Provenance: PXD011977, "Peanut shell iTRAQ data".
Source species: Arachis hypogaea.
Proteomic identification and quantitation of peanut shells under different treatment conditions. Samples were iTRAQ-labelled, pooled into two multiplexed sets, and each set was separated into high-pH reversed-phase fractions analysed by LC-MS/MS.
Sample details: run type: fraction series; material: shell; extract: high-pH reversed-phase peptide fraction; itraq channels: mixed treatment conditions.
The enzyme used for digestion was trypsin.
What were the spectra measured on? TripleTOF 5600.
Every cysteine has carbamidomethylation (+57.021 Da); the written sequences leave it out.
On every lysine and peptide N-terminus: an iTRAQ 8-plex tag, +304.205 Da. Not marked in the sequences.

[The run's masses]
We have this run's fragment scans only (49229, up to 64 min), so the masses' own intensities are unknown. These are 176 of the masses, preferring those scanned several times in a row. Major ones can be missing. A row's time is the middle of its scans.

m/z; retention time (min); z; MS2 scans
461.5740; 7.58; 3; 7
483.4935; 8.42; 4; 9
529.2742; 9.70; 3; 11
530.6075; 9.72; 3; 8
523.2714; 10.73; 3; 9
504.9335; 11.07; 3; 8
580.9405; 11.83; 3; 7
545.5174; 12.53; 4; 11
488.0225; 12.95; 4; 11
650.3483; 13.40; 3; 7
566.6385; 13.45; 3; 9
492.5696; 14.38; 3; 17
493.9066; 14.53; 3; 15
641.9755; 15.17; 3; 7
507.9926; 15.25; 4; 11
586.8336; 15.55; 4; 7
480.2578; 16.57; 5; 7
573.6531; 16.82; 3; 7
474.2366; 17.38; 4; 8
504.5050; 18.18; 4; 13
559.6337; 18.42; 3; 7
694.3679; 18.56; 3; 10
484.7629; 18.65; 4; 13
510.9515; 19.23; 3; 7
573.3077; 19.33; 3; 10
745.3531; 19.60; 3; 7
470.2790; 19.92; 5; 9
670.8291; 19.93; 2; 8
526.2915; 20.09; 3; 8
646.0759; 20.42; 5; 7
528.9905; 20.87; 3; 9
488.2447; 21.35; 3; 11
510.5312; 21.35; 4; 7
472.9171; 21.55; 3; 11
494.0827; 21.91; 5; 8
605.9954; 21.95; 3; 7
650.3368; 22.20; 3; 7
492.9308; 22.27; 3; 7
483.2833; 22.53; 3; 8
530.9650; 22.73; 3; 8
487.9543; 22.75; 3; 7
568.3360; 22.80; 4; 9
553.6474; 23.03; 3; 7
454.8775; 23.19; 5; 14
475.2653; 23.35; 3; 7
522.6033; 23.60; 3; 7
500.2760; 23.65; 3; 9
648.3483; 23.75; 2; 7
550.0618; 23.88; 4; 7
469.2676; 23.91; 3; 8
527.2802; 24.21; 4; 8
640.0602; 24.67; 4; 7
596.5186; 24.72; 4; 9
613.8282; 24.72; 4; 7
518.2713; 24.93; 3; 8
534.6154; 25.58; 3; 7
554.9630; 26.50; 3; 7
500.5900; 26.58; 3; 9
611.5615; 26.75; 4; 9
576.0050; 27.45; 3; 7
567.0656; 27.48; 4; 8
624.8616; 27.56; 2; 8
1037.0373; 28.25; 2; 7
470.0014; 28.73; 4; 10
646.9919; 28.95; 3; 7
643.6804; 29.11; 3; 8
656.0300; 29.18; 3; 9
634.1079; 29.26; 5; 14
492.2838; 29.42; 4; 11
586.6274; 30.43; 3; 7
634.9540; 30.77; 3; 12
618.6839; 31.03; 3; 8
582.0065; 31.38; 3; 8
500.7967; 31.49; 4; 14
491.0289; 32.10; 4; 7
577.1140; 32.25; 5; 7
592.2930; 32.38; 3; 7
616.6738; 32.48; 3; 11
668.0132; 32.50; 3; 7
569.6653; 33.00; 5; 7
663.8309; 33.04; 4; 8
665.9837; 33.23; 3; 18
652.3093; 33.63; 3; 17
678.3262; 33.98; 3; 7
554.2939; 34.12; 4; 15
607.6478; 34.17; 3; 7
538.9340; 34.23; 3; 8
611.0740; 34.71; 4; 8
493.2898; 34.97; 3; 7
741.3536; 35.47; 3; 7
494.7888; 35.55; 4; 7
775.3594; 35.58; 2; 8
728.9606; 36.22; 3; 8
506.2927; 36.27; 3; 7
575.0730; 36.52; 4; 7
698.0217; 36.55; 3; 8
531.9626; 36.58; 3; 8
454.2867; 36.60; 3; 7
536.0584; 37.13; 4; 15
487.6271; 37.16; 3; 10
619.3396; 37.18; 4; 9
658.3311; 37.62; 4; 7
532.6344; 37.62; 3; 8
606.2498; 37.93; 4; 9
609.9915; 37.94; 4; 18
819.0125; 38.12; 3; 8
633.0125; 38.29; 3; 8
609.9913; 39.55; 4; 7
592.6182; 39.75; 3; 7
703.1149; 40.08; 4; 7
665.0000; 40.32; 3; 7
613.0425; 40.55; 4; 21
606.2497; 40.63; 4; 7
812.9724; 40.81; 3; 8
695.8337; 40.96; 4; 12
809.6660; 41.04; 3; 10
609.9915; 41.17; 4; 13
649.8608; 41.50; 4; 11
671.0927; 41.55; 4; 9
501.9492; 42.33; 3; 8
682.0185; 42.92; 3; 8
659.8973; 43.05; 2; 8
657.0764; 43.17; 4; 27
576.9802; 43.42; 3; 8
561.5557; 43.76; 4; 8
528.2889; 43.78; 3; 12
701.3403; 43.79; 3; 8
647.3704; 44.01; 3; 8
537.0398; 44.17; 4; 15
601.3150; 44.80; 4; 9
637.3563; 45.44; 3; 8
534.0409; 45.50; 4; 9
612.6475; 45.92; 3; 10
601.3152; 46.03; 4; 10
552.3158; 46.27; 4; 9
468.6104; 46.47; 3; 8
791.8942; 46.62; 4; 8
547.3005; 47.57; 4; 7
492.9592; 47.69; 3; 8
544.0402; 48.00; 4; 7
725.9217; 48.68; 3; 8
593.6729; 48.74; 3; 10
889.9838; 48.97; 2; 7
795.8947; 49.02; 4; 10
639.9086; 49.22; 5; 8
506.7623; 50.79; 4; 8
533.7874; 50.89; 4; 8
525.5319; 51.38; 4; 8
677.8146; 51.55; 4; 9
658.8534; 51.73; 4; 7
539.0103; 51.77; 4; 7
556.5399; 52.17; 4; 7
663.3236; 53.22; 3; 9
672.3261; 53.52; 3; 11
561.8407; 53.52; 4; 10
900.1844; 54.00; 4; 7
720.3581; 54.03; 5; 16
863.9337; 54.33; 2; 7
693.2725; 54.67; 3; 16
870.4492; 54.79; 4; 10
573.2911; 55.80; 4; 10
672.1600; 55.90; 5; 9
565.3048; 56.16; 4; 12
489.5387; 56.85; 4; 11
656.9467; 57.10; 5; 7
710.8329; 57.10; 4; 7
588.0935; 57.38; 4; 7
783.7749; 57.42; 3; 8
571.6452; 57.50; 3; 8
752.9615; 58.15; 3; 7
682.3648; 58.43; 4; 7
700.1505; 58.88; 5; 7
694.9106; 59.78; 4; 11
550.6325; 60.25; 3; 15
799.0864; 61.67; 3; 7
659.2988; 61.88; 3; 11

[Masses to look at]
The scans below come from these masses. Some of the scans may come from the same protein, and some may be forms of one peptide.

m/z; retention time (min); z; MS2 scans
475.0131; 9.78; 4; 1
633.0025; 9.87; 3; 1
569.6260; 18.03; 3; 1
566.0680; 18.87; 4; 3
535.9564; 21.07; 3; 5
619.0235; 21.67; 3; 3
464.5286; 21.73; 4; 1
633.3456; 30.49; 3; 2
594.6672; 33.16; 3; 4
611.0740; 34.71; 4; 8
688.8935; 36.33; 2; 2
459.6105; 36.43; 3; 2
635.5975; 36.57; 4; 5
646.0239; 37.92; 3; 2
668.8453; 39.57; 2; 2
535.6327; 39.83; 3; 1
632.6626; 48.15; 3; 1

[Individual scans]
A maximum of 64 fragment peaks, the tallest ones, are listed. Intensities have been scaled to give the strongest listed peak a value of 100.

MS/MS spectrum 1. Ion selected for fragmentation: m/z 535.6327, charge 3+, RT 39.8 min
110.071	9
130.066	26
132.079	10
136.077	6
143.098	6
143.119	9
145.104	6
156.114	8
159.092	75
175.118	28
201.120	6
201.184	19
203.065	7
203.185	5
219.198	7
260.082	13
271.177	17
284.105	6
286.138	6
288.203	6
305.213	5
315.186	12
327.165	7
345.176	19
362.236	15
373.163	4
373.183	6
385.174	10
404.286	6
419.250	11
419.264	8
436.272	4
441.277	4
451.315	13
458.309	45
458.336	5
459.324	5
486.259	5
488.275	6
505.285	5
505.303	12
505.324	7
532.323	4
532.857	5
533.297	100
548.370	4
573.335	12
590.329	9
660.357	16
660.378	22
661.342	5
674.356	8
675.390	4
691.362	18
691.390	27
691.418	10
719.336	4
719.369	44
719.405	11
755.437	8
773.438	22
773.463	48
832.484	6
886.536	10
Ion assignments: 159.09: immonium W | 175.12: y1 | 201.12: int. LS | 203.07: int. SD | 271.18: y2-NH3 | 286.14: int. DGL | 288.20: y2 | 305.21: tag ion | 362.24: b1 | 419.25: b2 | 441.28: y4-NH3 | 458.31: y4 | 505.30: a3 | 533.30: b3 | 573.34: y5 | 660.36: y6 | 691.39: a4 | 719.37: b4 | 755.44: y7-H2O | 773.46: y7 | 832.48: b5 | 886.54: y8
Interpretation: GGNWILSDGLLR
Estimated confidence: very high, 99%

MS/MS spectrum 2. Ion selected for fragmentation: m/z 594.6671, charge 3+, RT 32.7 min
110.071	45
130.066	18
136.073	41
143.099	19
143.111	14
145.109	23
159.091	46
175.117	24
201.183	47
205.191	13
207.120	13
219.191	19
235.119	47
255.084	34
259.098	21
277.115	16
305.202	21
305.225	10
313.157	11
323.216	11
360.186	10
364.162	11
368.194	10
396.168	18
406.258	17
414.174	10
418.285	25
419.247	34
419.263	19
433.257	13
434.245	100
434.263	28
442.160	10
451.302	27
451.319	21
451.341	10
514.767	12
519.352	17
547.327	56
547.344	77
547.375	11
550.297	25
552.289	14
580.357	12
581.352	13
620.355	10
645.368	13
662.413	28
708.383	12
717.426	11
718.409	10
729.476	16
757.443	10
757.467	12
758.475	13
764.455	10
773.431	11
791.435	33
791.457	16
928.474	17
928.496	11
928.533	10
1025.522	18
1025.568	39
Ion assignments: 110.07: immonium H | 175.12: y1 | 364.16: int. PHE | 396.17: int. HEF-H2O | 406.26: a1 | 414.17: int. HEF | 434.26: b1 | 519.35: a2 | 547.34: b2 | 645.37: y5-NH3 | 662.41: y5 | 729.48: a4 | 757.47: b4 | 773.43: y6-H2O | 791.44: y6 | 928.50: y7 | 1025.57: y8
Interpretation: EIPLPHEFLLNR
Estimated confidence: low, 50%
Other contenders: EIPLPHEFILNR (low, 50%)

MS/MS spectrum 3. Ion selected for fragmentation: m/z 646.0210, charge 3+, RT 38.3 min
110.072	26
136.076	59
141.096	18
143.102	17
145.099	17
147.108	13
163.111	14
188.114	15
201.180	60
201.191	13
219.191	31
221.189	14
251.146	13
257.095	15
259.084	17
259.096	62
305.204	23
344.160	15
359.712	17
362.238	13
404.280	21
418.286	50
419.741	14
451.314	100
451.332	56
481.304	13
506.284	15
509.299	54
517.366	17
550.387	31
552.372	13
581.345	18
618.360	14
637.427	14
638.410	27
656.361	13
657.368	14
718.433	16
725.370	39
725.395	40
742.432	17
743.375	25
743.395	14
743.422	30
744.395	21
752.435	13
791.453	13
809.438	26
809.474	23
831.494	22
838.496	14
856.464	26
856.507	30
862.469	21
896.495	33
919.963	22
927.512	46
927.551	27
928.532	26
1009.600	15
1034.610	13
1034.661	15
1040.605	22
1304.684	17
Ion assignments: 362.24: b1 | 451.31: y1 | 481.30: a2 | 509.30: b2 | 550.39: y2 | 637.43: y3 | 656.36: b3 | 725.40: b4-H2O | 743.40: b4 | 752.44: y4 | 791.45: y5-H2O | 809.47: y5 | 838.50: b5-H2O | 856.51: b5 | 896.50: y6 | 927.51: b6 | 1009.60: y7 | 1040.61: b7
Interpretation: GFFSIALSGN[Deamidated]SVK
Estimated confidence: very high, 98%

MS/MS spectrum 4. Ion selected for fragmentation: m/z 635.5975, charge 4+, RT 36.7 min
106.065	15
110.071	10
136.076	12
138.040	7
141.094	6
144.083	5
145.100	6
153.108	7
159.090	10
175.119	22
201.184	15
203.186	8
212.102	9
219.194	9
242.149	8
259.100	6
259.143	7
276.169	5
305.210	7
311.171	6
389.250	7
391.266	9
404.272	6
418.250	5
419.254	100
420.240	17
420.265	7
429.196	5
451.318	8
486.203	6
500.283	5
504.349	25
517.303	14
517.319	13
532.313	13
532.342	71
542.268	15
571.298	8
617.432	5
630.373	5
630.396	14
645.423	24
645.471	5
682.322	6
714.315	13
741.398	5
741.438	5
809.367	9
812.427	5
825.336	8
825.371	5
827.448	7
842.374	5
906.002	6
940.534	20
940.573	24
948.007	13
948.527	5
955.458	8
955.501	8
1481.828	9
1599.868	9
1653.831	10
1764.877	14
Ion assignments: 110.07: immonium H | 159.09: immonium W | 305.21: tag ion | 391.27: a1 | 419.25: b1 | 451.32: y1 | 645.42: y3 | 948.01: b15^2 | 948.53: y15-NH3^2 | 1764.88: b14-NH3
Interpretation: NHASLALWVGGNEQIPPK
Estimated confidence: high, 90%

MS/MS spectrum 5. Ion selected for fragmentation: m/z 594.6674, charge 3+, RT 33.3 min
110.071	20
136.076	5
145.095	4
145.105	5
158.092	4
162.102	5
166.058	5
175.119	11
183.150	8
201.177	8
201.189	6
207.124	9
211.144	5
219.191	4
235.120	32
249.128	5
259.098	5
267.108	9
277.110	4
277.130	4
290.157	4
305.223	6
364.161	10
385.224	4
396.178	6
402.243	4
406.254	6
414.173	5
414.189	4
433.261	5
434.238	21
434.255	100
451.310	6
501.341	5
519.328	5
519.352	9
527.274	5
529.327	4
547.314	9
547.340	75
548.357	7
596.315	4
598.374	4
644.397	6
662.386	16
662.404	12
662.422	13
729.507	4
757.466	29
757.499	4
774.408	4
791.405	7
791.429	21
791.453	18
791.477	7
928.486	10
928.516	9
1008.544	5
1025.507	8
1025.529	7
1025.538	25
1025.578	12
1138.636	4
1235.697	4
Ion assignments: 110.07: immonium H | 158.09: y1-NH3 | 175.12: y1 | 183.15: int. IP-CO | 207.12: int. PH-CO | 211.14: int. IP | 235.12: int. PH | 267.11: int. HE | 364.16: int. PHE | 385.22: y3-NH3 | 402.24: y3 | 406.25: a1 | 414.17: int. HEF | 434.26: b1 | 519.35: a2 | 529.33: b2-H2O | 547.34: b2 | 644.40: b3 | 662.40: y5 | 757.47: b4 | 774.41: y6-NH3 | 791.43: y6 | 928.49: y7 | 1008.54: y8-NH3 | 1025.54: y8 | 1138.64: y9 | 1235.70: y10
Interpretation: EIPLPHEFLLNR
Estimated confidence: low, 50%
Other contenders: EIPLPHEFILNR (low, 50%)

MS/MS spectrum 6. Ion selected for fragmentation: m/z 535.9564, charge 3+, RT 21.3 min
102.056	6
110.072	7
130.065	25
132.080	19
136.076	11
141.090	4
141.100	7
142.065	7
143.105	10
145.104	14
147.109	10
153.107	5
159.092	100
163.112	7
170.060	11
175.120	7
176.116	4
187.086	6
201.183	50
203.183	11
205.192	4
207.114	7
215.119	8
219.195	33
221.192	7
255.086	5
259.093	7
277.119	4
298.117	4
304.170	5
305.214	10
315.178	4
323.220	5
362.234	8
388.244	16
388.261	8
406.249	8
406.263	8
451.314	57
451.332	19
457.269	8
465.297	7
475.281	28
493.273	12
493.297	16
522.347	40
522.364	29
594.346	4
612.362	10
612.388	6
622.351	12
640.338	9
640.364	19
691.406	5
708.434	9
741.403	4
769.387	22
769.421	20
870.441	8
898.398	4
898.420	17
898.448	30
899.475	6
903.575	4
Ion assignments: 102.06: immonium E | 159.09: immonium W | 259.09: int. EE | 277.12: int. FE | 305.21: tag ion | 406.26: b1 | 451.31: y1 | 465.30: a2 | 475.28: b2-H2O | 493.30: b2 | 522.35: y2 | 612.36: a3 | 622.35: b3-H2O | 640.36: b3 | 691.41: y3-NH3 | 708.43: y3 | 741.40: a4 | 769.39: b4 | 870.44: a5 | 898.45: b5
Interpretation: TSFEEWAK
Estimated confidence: very high, 99%

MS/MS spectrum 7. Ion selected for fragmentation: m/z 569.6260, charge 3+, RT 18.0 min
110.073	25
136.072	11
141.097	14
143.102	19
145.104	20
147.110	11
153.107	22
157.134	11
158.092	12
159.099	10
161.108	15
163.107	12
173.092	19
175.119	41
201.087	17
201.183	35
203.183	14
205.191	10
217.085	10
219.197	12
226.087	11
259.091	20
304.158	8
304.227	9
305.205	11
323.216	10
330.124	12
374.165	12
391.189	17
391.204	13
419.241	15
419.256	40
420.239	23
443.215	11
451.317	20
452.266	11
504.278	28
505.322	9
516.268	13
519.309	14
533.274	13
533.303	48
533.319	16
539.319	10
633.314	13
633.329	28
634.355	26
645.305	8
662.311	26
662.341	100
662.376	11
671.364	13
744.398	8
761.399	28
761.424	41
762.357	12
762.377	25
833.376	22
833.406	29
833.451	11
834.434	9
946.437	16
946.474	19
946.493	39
Ion assignments: 158.09: y1-NH3 | 173.09: int. AE-CO | 175.12: y1 | 201.09: int. AE | 217.09: int. SE | 259.09: int. EE | 304.16: y2 | 330.12: int. AEE | 374.17: y3-NH3 | 391.19: y3 | 419.26: b1 | 443.22: int. LAEE | 504.28: y4 | 505.32: a2 | 516.27: b2-NH3 | 533.30: b2 | 633.31: y5 | 634.36: a3 | 645.31: b3-NH3 | 662.34: b3 | 744.40: b4-NH3 | 761.40: b4 | 762.36: y6 | 833.41: y7 | 946.49: y8
Interpretation: NNEVLAEEISER
Estimated confidence: very high, 99%

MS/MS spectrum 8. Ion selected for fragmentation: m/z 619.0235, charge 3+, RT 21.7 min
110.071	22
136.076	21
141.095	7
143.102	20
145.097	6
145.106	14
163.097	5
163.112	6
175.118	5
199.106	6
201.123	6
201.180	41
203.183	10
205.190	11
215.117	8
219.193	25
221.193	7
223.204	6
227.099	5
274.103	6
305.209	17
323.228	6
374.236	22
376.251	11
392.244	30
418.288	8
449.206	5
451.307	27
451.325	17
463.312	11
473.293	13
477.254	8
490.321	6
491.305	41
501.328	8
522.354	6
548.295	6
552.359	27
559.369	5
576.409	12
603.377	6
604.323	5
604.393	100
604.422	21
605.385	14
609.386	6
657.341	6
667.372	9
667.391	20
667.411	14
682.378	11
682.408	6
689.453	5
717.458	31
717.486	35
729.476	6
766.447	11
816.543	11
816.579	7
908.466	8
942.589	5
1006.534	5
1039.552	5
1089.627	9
Ion assignments: 274.10: int. SGE | 305.21: tag ion | 392.24: b1 | 451.33: y1 | 463.31: a2 | 473.29: b2-H2O | 491.31: b2 | 552.36: y2 | 576.41: a3 | 604.39: b3 | 667.39: y3 | 717.49: b4 | 766.45: y4 | 816.54: b5 | 942.59: b7-H2O | 1039.55: y7 | 1089.63: b8
Interpretation: SVLIVSGEVDTK
Estimated confidence: very high, 99%

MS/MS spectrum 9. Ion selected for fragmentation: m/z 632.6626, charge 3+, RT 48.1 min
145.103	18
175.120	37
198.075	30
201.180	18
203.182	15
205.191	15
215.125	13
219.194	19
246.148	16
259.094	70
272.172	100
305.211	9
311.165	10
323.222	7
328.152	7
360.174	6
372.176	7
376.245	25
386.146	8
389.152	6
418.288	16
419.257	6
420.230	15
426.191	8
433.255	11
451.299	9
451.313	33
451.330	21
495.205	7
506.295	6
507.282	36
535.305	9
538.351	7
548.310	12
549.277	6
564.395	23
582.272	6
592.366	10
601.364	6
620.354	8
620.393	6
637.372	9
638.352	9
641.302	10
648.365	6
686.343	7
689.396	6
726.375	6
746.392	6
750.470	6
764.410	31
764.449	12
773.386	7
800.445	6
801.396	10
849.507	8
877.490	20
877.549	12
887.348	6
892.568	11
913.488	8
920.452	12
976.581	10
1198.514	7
Ion assignments: 175.12: y1 | 272.17: y2 | 305.21: tag ion | 376.25: b1 | 507.28: b2 | 592.37: a3 | 620.39: b3 | 686.34: y6 | 689.40: b4-H2O | 746.39: b5-H2O | 764.41: b5 | 773.39: y7 | 849.51: a6 | 877.49: b6 | 920.45: y8 | 976.58: b7
Interpretation: AMISGLVFSEIGDPR
Estimated confidence: very high, 99%

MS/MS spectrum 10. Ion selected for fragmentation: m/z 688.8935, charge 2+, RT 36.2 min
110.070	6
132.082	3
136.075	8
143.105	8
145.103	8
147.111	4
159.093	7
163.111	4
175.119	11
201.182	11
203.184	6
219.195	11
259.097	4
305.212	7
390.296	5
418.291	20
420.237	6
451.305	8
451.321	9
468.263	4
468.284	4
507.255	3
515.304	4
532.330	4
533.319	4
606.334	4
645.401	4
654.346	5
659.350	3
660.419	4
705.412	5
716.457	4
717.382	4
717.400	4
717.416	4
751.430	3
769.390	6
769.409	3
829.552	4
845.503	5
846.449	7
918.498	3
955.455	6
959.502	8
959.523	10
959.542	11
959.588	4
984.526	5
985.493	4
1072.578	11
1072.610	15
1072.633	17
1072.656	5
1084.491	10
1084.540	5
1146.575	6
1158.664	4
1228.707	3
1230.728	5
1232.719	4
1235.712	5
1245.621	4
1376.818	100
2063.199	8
Ion assignments: 175.12: y1 | 305.21: tag ion | 390.30: a1 | 418.29: b1 | 515.30: y4-NH3 | 532.33: y4 | 660.42: b3 | 717.40: y6 | 845.50: b5 | 846.45: y7 | 959.52: y8 | 1376.82: precursor
Interpretation: LIEANPLFR
Estimated confidence: high, 90%

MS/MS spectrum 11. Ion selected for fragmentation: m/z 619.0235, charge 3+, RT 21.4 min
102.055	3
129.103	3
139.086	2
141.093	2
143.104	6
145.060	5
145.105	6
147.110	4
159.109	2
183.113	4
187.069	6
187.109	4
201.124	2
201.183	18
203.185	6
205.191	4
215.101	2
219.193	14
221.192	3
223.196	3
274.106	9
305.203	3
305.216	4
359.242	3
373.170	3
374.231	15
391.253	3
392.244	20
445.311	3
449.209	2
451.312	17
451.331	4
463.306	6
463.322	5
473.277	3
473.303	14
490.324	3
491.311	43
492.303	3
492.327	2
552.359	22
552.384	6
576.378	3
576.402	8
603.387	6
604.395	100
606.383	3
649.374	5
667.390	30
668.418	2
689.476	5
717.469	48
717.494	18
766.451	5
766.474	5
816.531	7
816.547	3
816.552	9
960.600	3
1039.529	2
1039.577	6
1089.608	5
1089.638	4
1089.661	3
Same precursor as scan 8 and at about the same time. The peaks in common include that scan's b2, b3, b4, b5, b8, y2, y3 and y4.
Ion assignments: 102.06: immonium E | 145.06: int. SG | 159.11: int. VS-CO | 187.07: int. GE | 187.11: int. VS | 215.10: int. VD | 274.11: int. SGE | 305.22: tag ion | 373.17: int. VSGE | 392.24: b1 | 451.31: y1 | 463.32: a2 | 473.30: b2-H2O | 491.31: b2 | 552.36: y2 | 576.40: a3 | 604.40: b3 | 649.37: y3-H2O | 667.39: y3 | 689.48: a4 | 717.47: b4 | 766.45: y4 | 816.55: b5 | 960.60: b7 | 1039.58: y7 | 1089.64: b8
Interpretation: SVLIVSGEVDTK
Estimated confidence: very high, 99%

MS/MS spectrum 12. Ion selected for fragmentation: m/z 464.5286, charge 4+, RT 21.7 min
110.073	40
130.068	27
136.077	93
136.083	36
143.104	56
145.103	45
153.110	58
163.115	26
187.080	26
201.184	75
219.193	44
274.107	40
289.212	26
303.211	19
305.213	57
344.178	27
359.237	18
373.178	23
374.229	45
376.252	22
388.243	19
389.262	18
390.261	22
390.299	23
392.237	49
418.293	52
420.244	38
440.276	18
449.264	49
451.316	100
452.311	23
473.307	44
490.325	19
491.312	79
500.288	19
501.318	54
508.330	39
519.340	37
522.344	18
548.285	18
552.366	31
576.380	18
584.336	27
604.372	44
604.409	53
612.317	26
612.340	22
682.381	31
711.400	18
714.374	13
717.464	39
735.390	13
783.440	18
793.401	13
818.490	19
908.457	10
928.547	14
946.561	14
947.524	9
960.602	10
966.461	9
Same neutral mass as scan 8, at another charge and at about the same time. Shared peaks include scan 8's b1, b2, y1 and y2.
Ion assignments: 274.11: int. SGE | 305.21: tag ion | 392.24: b1 | 451.32: y1 | 473.31: b2-H2O | 491.31: b2 | 552.37: y2 | 604.41: b3 | 960.60: b7
Interpretation: SVLIVSGEVDTK
Estimated confidence: very high, 99%

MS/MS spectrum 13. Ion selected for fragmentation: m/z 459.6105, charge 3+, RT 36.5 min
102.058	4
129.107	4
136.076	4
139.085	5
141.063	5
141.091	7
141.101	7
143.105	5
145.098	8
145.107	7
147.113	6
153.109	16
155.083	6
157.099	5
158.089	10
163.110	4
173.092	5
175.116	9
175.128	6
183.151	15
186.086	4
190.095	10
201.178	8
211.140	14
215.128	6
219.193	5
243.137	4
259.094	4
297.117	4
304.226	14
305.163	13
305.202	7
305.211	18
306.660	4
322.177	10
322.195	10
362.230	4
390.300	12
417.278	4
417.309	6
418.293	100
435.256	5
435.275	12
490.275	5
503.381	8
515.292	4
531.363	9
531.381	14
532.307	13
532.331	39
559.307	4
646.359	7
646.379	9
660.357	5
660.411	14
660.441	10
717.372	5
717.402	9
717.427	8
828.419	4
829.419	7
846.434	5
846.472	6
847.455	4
Same neutral mass as scan 10, at another charge and at about the same time. Shared peaks include that scan's b1, b3, y1, y4, y6 and y7.
Ion assignments: 158.09: y1-NH3 | 175.12: y1 | 183.15: int. PL-CO | 186.09: int. AN | 211.14: int. PL | 305.16: y2-NH3 | 305.21: tag ion | 322.20: y2 | 390.30: a1 | 418.29: b1 | 435.28: y3 | 503.38: a2 | 515.29: y4-NH3 | 531.38: b2 | 532.33: y4 | 646.36: y5 | 660.41: b3 | 717.40: y6 | 828.42: y7-H2O | 829.42: y7-NH3 | 846.43: y7
Interpretation: LIEANPLFR
Estimated confidence: very high, 99%

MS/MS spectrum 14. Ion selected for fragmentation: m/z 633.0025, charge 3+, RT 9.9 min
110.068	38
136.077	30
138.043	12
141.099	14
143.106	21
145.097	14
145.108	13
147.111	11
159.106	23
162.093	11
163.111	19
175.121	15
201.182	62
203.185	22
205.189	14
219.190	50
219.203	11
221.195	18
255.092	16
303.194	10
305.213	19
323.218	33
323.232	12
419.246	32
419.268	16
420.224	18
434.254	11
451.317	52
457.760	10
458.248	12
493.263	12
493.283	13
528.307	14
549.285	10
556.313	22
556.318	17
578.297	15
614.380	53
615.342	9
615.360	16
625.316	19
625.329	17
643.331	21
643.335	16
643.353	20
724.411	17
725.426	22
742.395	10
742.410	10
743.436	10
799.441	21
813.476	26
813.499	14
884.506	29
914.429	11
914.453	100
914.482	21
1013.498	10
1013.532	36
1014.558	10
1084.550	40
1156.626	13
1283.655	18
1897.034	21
Ion assignments: 110.07: immonium H | 136.08: immonium Y | 305.21: tag ion | 419.25: b2 | 434.25: y5-NH3^2 | 451.32: y1 | 528.31: a3 | 556.31: b3 | 578.30: b10^2 | 614.38: y2 | 615.34: a4 | 625.33: b4-H2O | 643.35: b4 | 724.41: b5-H2O | 725.43: y3-NH3 | 742.41: b5 | 799.44: b6 | 813.48: y4 | 884.51: y5 | 914.45: b7 | 1013.53: b8 | 1084.55: b9 | 1283.66: b11 | 1897.03: precursor
Interpretation: GGHSVGDVAAQYK
Estimated confidence: very high, 99%

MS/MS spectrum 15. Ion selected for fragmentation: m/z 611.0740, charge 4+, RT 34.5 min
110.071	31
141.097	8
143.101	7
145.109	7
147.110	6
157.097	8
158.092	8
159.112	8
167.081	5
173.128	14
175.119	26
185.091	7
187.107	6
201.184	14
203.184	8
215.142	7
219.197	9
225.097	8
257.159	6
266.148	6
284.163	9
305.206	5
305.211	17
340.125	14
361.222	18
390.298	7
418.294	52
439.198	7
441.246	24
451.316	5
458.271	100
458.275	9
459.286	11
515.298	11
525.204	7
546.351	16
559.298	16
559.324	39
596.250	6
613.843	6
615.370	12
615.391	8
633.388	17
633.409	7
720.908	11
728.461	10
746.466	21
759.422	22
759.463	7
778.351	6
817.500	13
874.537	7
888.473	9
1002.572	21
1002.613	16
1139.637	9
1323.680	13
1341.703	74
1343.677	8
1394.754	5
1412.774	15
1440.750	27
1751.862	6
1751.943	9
Ion assignments: 110.07: immonium H | 157.10: int. PS-CO | 158.09: y1-NH3 | 159.11: int. SV-CO | 167.08: int. PS-H2O | 175.12: y1 | 185.09: int. PS | 187.11: int. SV | 215.14: int. LT | 225.10: int. HS | 257.16: y2-NH3 | 266.15: int. PSV-H2O | 284.16: int. PSV | 305.21: tag ion | 340.13: int. HSD | 361.22: y3 | 390.30: a1 | 418.29: b1 | 439.20: int. HSDV | 441.25: y4-NH3 | 458.27: y4 | 546.35: b2 | 559.32: y5 | 613.84: b9^2 | 615.37: b3-H2O | 633.39: b3 | 720.91: b11^2 | 728.46: b4-H2O | 746.47: b4 | 759.42: y7 | 817.50: b5 | 874.54: b6 | 888.47: y8 | 1002.57: b7 | 1139.64: b8 | 1323.68: b10-H2O | 1341.70: b10 | 1412.77: a11 | 1440.75: b11 | 1751.94: b14-H2O
Interpretation: IQSLAGQHSDVLESLTPSVR
Estimated confidence: very high, 99%

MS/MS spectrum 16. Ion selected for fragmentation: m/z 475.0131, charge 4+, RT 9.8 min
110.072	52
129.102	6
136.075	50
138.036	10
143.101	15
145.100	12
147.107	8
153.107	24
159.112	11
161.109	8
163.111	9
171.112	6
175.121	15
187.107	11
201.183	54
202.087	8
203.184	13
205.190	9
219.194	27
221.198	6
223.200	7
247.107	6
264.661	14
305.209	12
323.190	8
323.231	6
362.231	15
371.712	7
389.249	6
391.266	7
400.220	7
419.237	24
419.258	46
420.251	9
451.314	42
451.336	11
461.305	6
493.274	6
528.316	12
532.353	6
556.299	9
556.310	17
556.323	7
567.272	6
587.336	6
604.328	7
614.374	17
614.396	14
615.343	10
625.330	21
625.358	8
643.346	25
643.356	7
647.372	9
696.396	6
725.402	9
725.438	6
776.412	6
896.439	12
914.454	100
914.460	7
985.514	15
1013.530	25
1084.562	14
Same neutral mass as scan 14, in a different charge state and at about the same time. The peaks in common include that scan's b3, b4, b7, b8, b9, y1 and y2.
Ion assignments: 110.07: immonium H | 136.08: immonium Y | 305.21: tag ion | 362.23: b1 | 371.71: b5^2 | 391.27: a2 | 400.22: b6^2 | 419.26: b2 | 451.31: y1 | 528.32: a3 | 556.31: b3 | 614.37: y2 | 615.34: a4 | 625.33: b4-H2O | 643.35: b4 | 725.40: y3-NH3 | 896.44: b7-H2O | 914.46: b7 | 1013.53: b8 | 1084.56: b9
Interpretation: GGHSVGDVAAQYK
Estimated confidence: very high, 99%

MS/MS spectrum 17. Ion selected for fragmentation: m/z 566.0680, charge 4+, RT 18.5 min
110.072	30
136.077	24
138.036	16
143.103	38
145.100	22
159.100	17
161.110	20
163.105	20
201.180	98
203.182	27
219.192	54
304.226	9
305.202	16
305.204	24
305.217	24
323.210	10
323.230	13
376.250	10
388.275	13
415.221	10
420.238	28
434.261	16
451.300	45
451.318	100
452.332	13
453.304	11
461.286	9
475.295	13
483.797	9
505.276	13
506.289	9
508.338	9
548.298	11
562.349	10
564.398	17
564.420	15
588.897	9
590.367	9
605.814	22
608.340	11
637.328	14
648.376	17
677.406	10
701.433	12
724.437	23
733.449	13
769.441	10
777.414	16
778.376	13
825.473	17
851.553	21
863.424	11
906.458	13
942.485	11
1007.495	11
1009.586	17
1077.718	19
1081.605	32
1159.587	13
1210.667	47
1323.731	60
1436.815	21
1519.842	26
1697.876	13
Ion assignments: 305.22: tag ion | 420.24: b1 | 451.32: y1 | 461.29: y5-NH3^2 | 475.30: b3-NH3^2 | 483.80: b3^2 | 506.29: a2 | 564.40: y2 | 605.81: b5^2 | 648.38: y8^2 | 724.44: y3 | 769.44: b8^2 | 825.47: y4 | 1081.61: b4 | 1210.67: b5 | 1323.73: b6 | 1436.82: b7 | 1519.84: b8-H2O | 1697.88: b9
Interpretation: DNKDELLTCIK
Estimated confidence: very high, 99%

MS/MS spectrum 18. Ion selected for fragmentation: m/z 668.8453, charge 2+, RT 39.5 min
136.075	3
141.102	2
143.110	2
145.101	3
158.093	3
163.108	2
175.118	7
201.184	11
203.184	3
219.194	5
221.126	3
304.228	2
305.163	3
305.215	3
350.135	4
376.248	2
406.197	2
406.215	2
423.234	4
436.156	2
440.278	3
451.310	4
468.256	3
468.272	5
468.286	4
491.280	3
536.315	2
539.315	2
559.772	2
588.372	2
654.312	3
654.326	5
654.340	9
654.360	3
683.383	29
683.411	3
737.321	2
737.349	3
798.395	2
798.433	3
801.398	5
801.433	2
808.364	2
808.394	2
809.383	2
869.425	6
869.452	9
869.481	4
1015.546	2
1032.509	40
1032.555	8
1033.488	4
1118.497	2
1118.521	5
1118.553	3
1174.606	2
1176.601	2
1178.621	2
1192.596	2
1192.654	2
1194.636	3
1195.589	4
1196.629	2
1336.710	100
Ion assignments: 136.08: immonium Y | 158.09: y1-NH3 | 175.12: y1 | 305.16: y2-NH3 | 305.22: tag ion | 406.22: y3-NH3 | 423.23: y3 | 440.28: a1 | 468.27: b1 | 536.32: y4 | 539.32: b2 | 654.34: b3 | 683.38: y5 | 798.43: y6 | 801.40: b4 | 869.45: y7 | 1015.55: b6 | 1336.71: precursor
Interpretation: YADFLTFR
Estimated confidence: very high, 99%

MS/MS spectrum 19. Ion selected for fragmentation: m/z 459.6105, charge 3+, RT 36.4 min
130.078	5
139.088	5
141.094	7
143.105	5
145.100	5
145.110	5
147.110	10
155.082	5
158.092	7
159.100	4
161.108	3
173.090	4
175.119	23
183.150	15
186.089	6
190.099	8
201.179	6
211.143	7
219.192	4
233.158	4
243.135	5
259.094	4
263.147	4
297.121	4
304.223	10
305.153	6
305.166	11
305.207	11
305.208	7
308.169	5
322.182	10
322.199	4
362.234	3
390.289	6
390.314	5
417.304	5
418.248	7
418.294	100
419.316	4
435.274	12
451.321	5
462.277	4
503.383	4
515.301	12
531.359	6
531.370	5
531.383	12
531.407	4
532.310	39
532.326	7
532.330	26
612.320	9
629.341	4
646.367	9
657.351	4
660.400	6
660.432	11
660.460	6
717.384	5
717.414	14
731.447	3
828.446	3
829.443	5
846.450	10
The same precursor as scan 13 and at about the same time. Shared peaks include scan 13's b1, b2, y1, y3, y4, y5, y6 and y7.
Ion assignments: 158.09: y1-NH3 | 175.12: y1 | 183.15: int. PL-CO | 186.09: int. AN | 211.14: int. PL | 243.14: int. IE | 305.17: y2-NH3 | 305.21: tag ion | 322.18: y2 | 390.31: a1 | 418.25: y3-NH3 | 418.29: b1 | 435.27: y3 | 503.38: a2 | 515.30: y4-NH3 | 531.38: b2 | 532.33: y4 | 629.34: y5-NH3 | 646.37: y5 | 660.43: b3 | 717.41: y6 | 731.45: b4 | 829.44: y7-NH3 | 846.45: y7
Interpretation: LIEANPLFR
Estimated confidence: very high, 99%

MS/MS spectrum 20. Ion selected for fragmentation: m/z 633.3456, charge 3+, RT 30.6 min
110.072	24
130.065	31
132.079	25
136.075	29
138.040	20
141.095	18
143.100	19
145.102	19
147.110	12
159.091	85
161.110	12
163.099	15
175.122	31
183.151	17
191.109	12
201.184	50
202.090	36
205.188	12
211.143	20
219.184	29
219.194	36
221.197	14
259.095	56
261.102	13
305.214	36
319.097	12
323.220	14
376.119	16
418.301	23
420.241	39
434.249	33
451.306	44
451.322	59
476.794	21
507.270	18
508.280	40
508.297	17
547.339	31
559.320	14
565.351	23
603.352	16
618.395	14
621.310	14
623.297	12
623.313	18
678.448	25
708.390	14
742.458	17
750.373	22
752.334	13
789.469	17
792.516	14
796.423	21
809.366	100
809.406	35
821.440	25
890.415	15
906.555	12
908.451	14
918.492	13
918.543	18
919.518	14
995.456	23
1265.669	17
Ion assignments: 434.25: b1 | 451.32: y1 | 547.34: b2 | 565.35: y2 | 789.47: b4 | 796.42: y5 | 918.49: b5
Interpretation: ELIEEIASGSNK
Estimated confidence: high, 90%

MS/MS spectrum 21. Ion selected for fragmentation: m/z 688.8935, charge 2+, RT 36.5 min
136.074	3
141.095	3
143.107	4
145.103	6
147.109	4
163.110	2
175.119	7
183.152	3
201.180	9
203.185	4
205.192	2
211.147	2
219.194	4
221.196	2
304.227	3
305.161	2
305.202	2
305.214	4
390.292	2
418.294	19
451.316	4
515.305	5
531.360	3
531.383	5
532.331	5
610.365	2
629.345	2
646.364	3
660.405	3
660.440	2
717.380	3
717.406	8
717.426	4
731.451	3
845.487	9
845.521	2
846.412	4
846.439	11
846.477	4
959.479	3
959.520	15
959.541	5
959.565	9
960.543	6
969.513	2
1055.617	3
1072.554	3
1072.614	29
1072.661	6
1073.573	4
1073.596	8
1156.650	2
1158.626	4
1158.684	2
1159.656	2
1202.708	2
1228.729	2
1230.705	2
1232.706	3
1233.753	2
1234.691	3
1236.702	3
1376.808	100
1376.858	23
The same precursor as scan 10 and at about the same time. Shared peaks include that scan's b1, b5, y1, y4, y6, y7 and y8.
Ion assignments: 175.12: y1 | 305.16: y2-NH3 | 305.21: tag ion | 390.29: a1 | 418.29: b1 | 515.31: y4-NH3 | 531.38: b2 | 532.33: y4 | 629.35: y5-NH3 | 646.36: y5 | 660.44: b3 | 717.41: y6 | 731.45: b4 | 845.49: b5 | 846.44: y7 | 959.54: y8 | 1055.62: b7 | 1202.71: b8 | 1376.81: precursor
Interpretation: LIEANPLFR
Estimated confidence: very high, 99%

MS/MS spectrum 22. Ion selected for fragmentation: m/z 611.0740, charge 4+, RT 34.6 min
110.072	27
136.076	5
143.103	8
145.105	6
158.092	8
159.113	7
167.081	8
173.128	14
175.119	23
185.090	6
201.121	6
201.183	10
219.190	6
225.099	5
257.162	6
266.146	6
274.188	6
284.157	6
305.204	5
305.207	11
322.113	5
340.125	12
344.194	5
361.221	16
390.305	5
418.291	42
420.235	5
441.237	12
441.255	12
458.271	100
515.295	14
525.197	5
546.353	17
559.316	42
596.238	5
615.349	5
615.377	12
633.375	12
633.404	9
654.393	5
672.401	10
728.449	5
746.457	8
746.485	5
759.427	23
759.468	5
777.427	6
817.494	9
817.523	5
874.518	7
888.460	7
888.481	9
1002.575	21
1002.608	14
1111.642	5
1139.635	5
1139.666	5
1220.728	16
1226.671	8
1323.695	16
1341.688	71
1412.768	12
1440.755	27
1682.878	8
Same precursor as scan 15 and at about the same time. Shared peaks include scan 15's b10, b11, y1, y3, y4, y5, y7 and y8.
Ion assignments: 110.07: immonium H | 158.09: y1-NH3 | 167.08: int. PS-H2O | 173.13: int. SL-CO | 175.12: y1 | 185.09: int. PS | 201.12: int. SL | 225.10: int. HS | 257.16: y2-NH3 | 266.15: int. PSV-H2O | 274.19: y2 | 284.16: int. PSV | 305.21: tag ion | 322.11: int. HSD-H2O | 340.13: int. HSD | 344.19: y3-NH3 | 361.22: y3 | 390.31: a1 | 418.29: b1 | 441.24: y4-NH3 | 458.27: y4 | 546.35: b2 | 559.32: y5 | 615.38: b3-H2O | 633.38: b3 | 654.39: y6-H2O | 672.40: y6 | 728.45: b4-H2O | 746.49: b4 | 759.43: y7 | 777.43: b12^2 | 817.52: b5 | 874.52: b6 | 888.48: y8 | 1002.58: b7 | 1111.64: a8 | 1139.64: b8 | 1226.67: b9 | 1323.70: b10-H2O | 1341.69: b10 | 1412.77: a11 | 1440.76: b11 | 1682.88: b13
Interpretation: IQSLAGQHSDVLESLTPSVR
Estimated confidence: very high, 99%

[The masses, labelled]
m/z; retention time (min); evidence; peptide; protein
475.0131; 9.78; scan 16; GGHSVGDVAAQYK; Mitochondrial outer membrane protein porin (A0A444ZAL2)
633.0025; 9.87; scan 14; GGHSVGDVAAQYK; Mitochondrial outer membrane protein porin (A0A444ZAL2)
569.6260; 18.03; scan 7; NNEVLAEEISER; Nucleosome assembly protein (A0A445EPA3)
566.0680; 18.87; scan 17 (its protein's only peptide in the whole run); DNKDELLTCIK; MD-2-related lipid-recognition domain-containing protein (A0A445E1E3) (rests on one peptide)
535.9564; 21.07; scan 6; TSFEEWAK; Photosystem I P700 chlorophyll a apoprotein A1 (A0A445BUM3)
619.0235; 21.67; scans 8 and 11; SVLIVSGEVDTK; Mitochondrial outer membrane protein porin (A0A444ZAL2)
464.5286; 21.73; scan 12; SVLIVSGEVDTK; Mitochondrial outer membrane protein porin (A0A444ZAL2)
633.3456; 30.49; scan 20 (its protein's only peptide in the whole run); ELIEEIASGSNK; CL1 (A0A445CGA6) (rests on one peptide)
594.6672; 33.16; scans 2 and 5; EIPLPHEFLLNR (I or L uncertain); Photosystem I P700 chlorophyll a apoprotein A1 (A0A445BUM3)
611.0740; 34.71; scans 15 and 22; IQSLAGQHSDVLESLTPSVR; Nucleosome assembly protein (A0A445EPA3)
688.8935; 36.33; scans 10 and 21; LIEANPLFR; CTLH domain-containing protein (A0A444YJL3)
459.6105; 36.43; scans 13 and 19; LIEANPLFR; CTLH domain-containing protein (A0A444YJL3)
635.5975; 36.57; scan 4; NHASLALWVGGNEQIPPK; Mannosylglycoprotein endo-beta-mannosidase (A0A445BKP9)
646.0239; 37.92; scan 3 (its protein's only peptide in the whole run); GFFSIALSGN[Deamidated]SVK; Glucosamine/galactosamine-6-phosphate isomerase domain-containing protein (A0A445CB67) (rests on one peptide)
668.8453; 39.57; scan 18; YADFLTFR; Photosystem I P700 chlorophyll a apoprotein A1 (A0A445BUM3)
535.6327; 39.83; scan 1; GGNWILSDGLLR; Mannosylglycoprotein endo-beta-mannosidase (A0A445BKP9)
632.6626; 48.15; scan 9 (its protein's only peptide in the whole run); AMISGLVFSEIGDPR; Protein kinase domain-containing protein (A0A445DB75) (rests on one peptide)

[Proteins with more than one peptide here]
- Scans 1 and 4: 2 peptides of Mannosylglycoprotein endo-beta-mannosidase (Ahy_A09g044638, A0A445BKP9). These scans cover residues 375-386 and 473-490 of its 977 residues.
- Scans 2, 5, 6 and 18: 3 peptides of Photosystem I P700 chlorophyll a apoprotein A1 (Ahy_A08g038876, A0A445BUM3). These scans cover residues 21-28, 233-244 and 269-276 of its 1550 residues.
- Scans 7, 15 and 22: 2 peptides of Nucleosome assembly protein (Ahy_A01g001634, A0A445EPA3). These scans cover residues 33-52 and 133-144 of its 357 residues.
- Scans 8, 11, 12, 14 and 16: 2 peptides of Mitochondrial outer membrane protein porin (Ahy_B05g079689, A0A444ZAL2). These scans cover residues 87-99 and 287-298 of its 314 residues.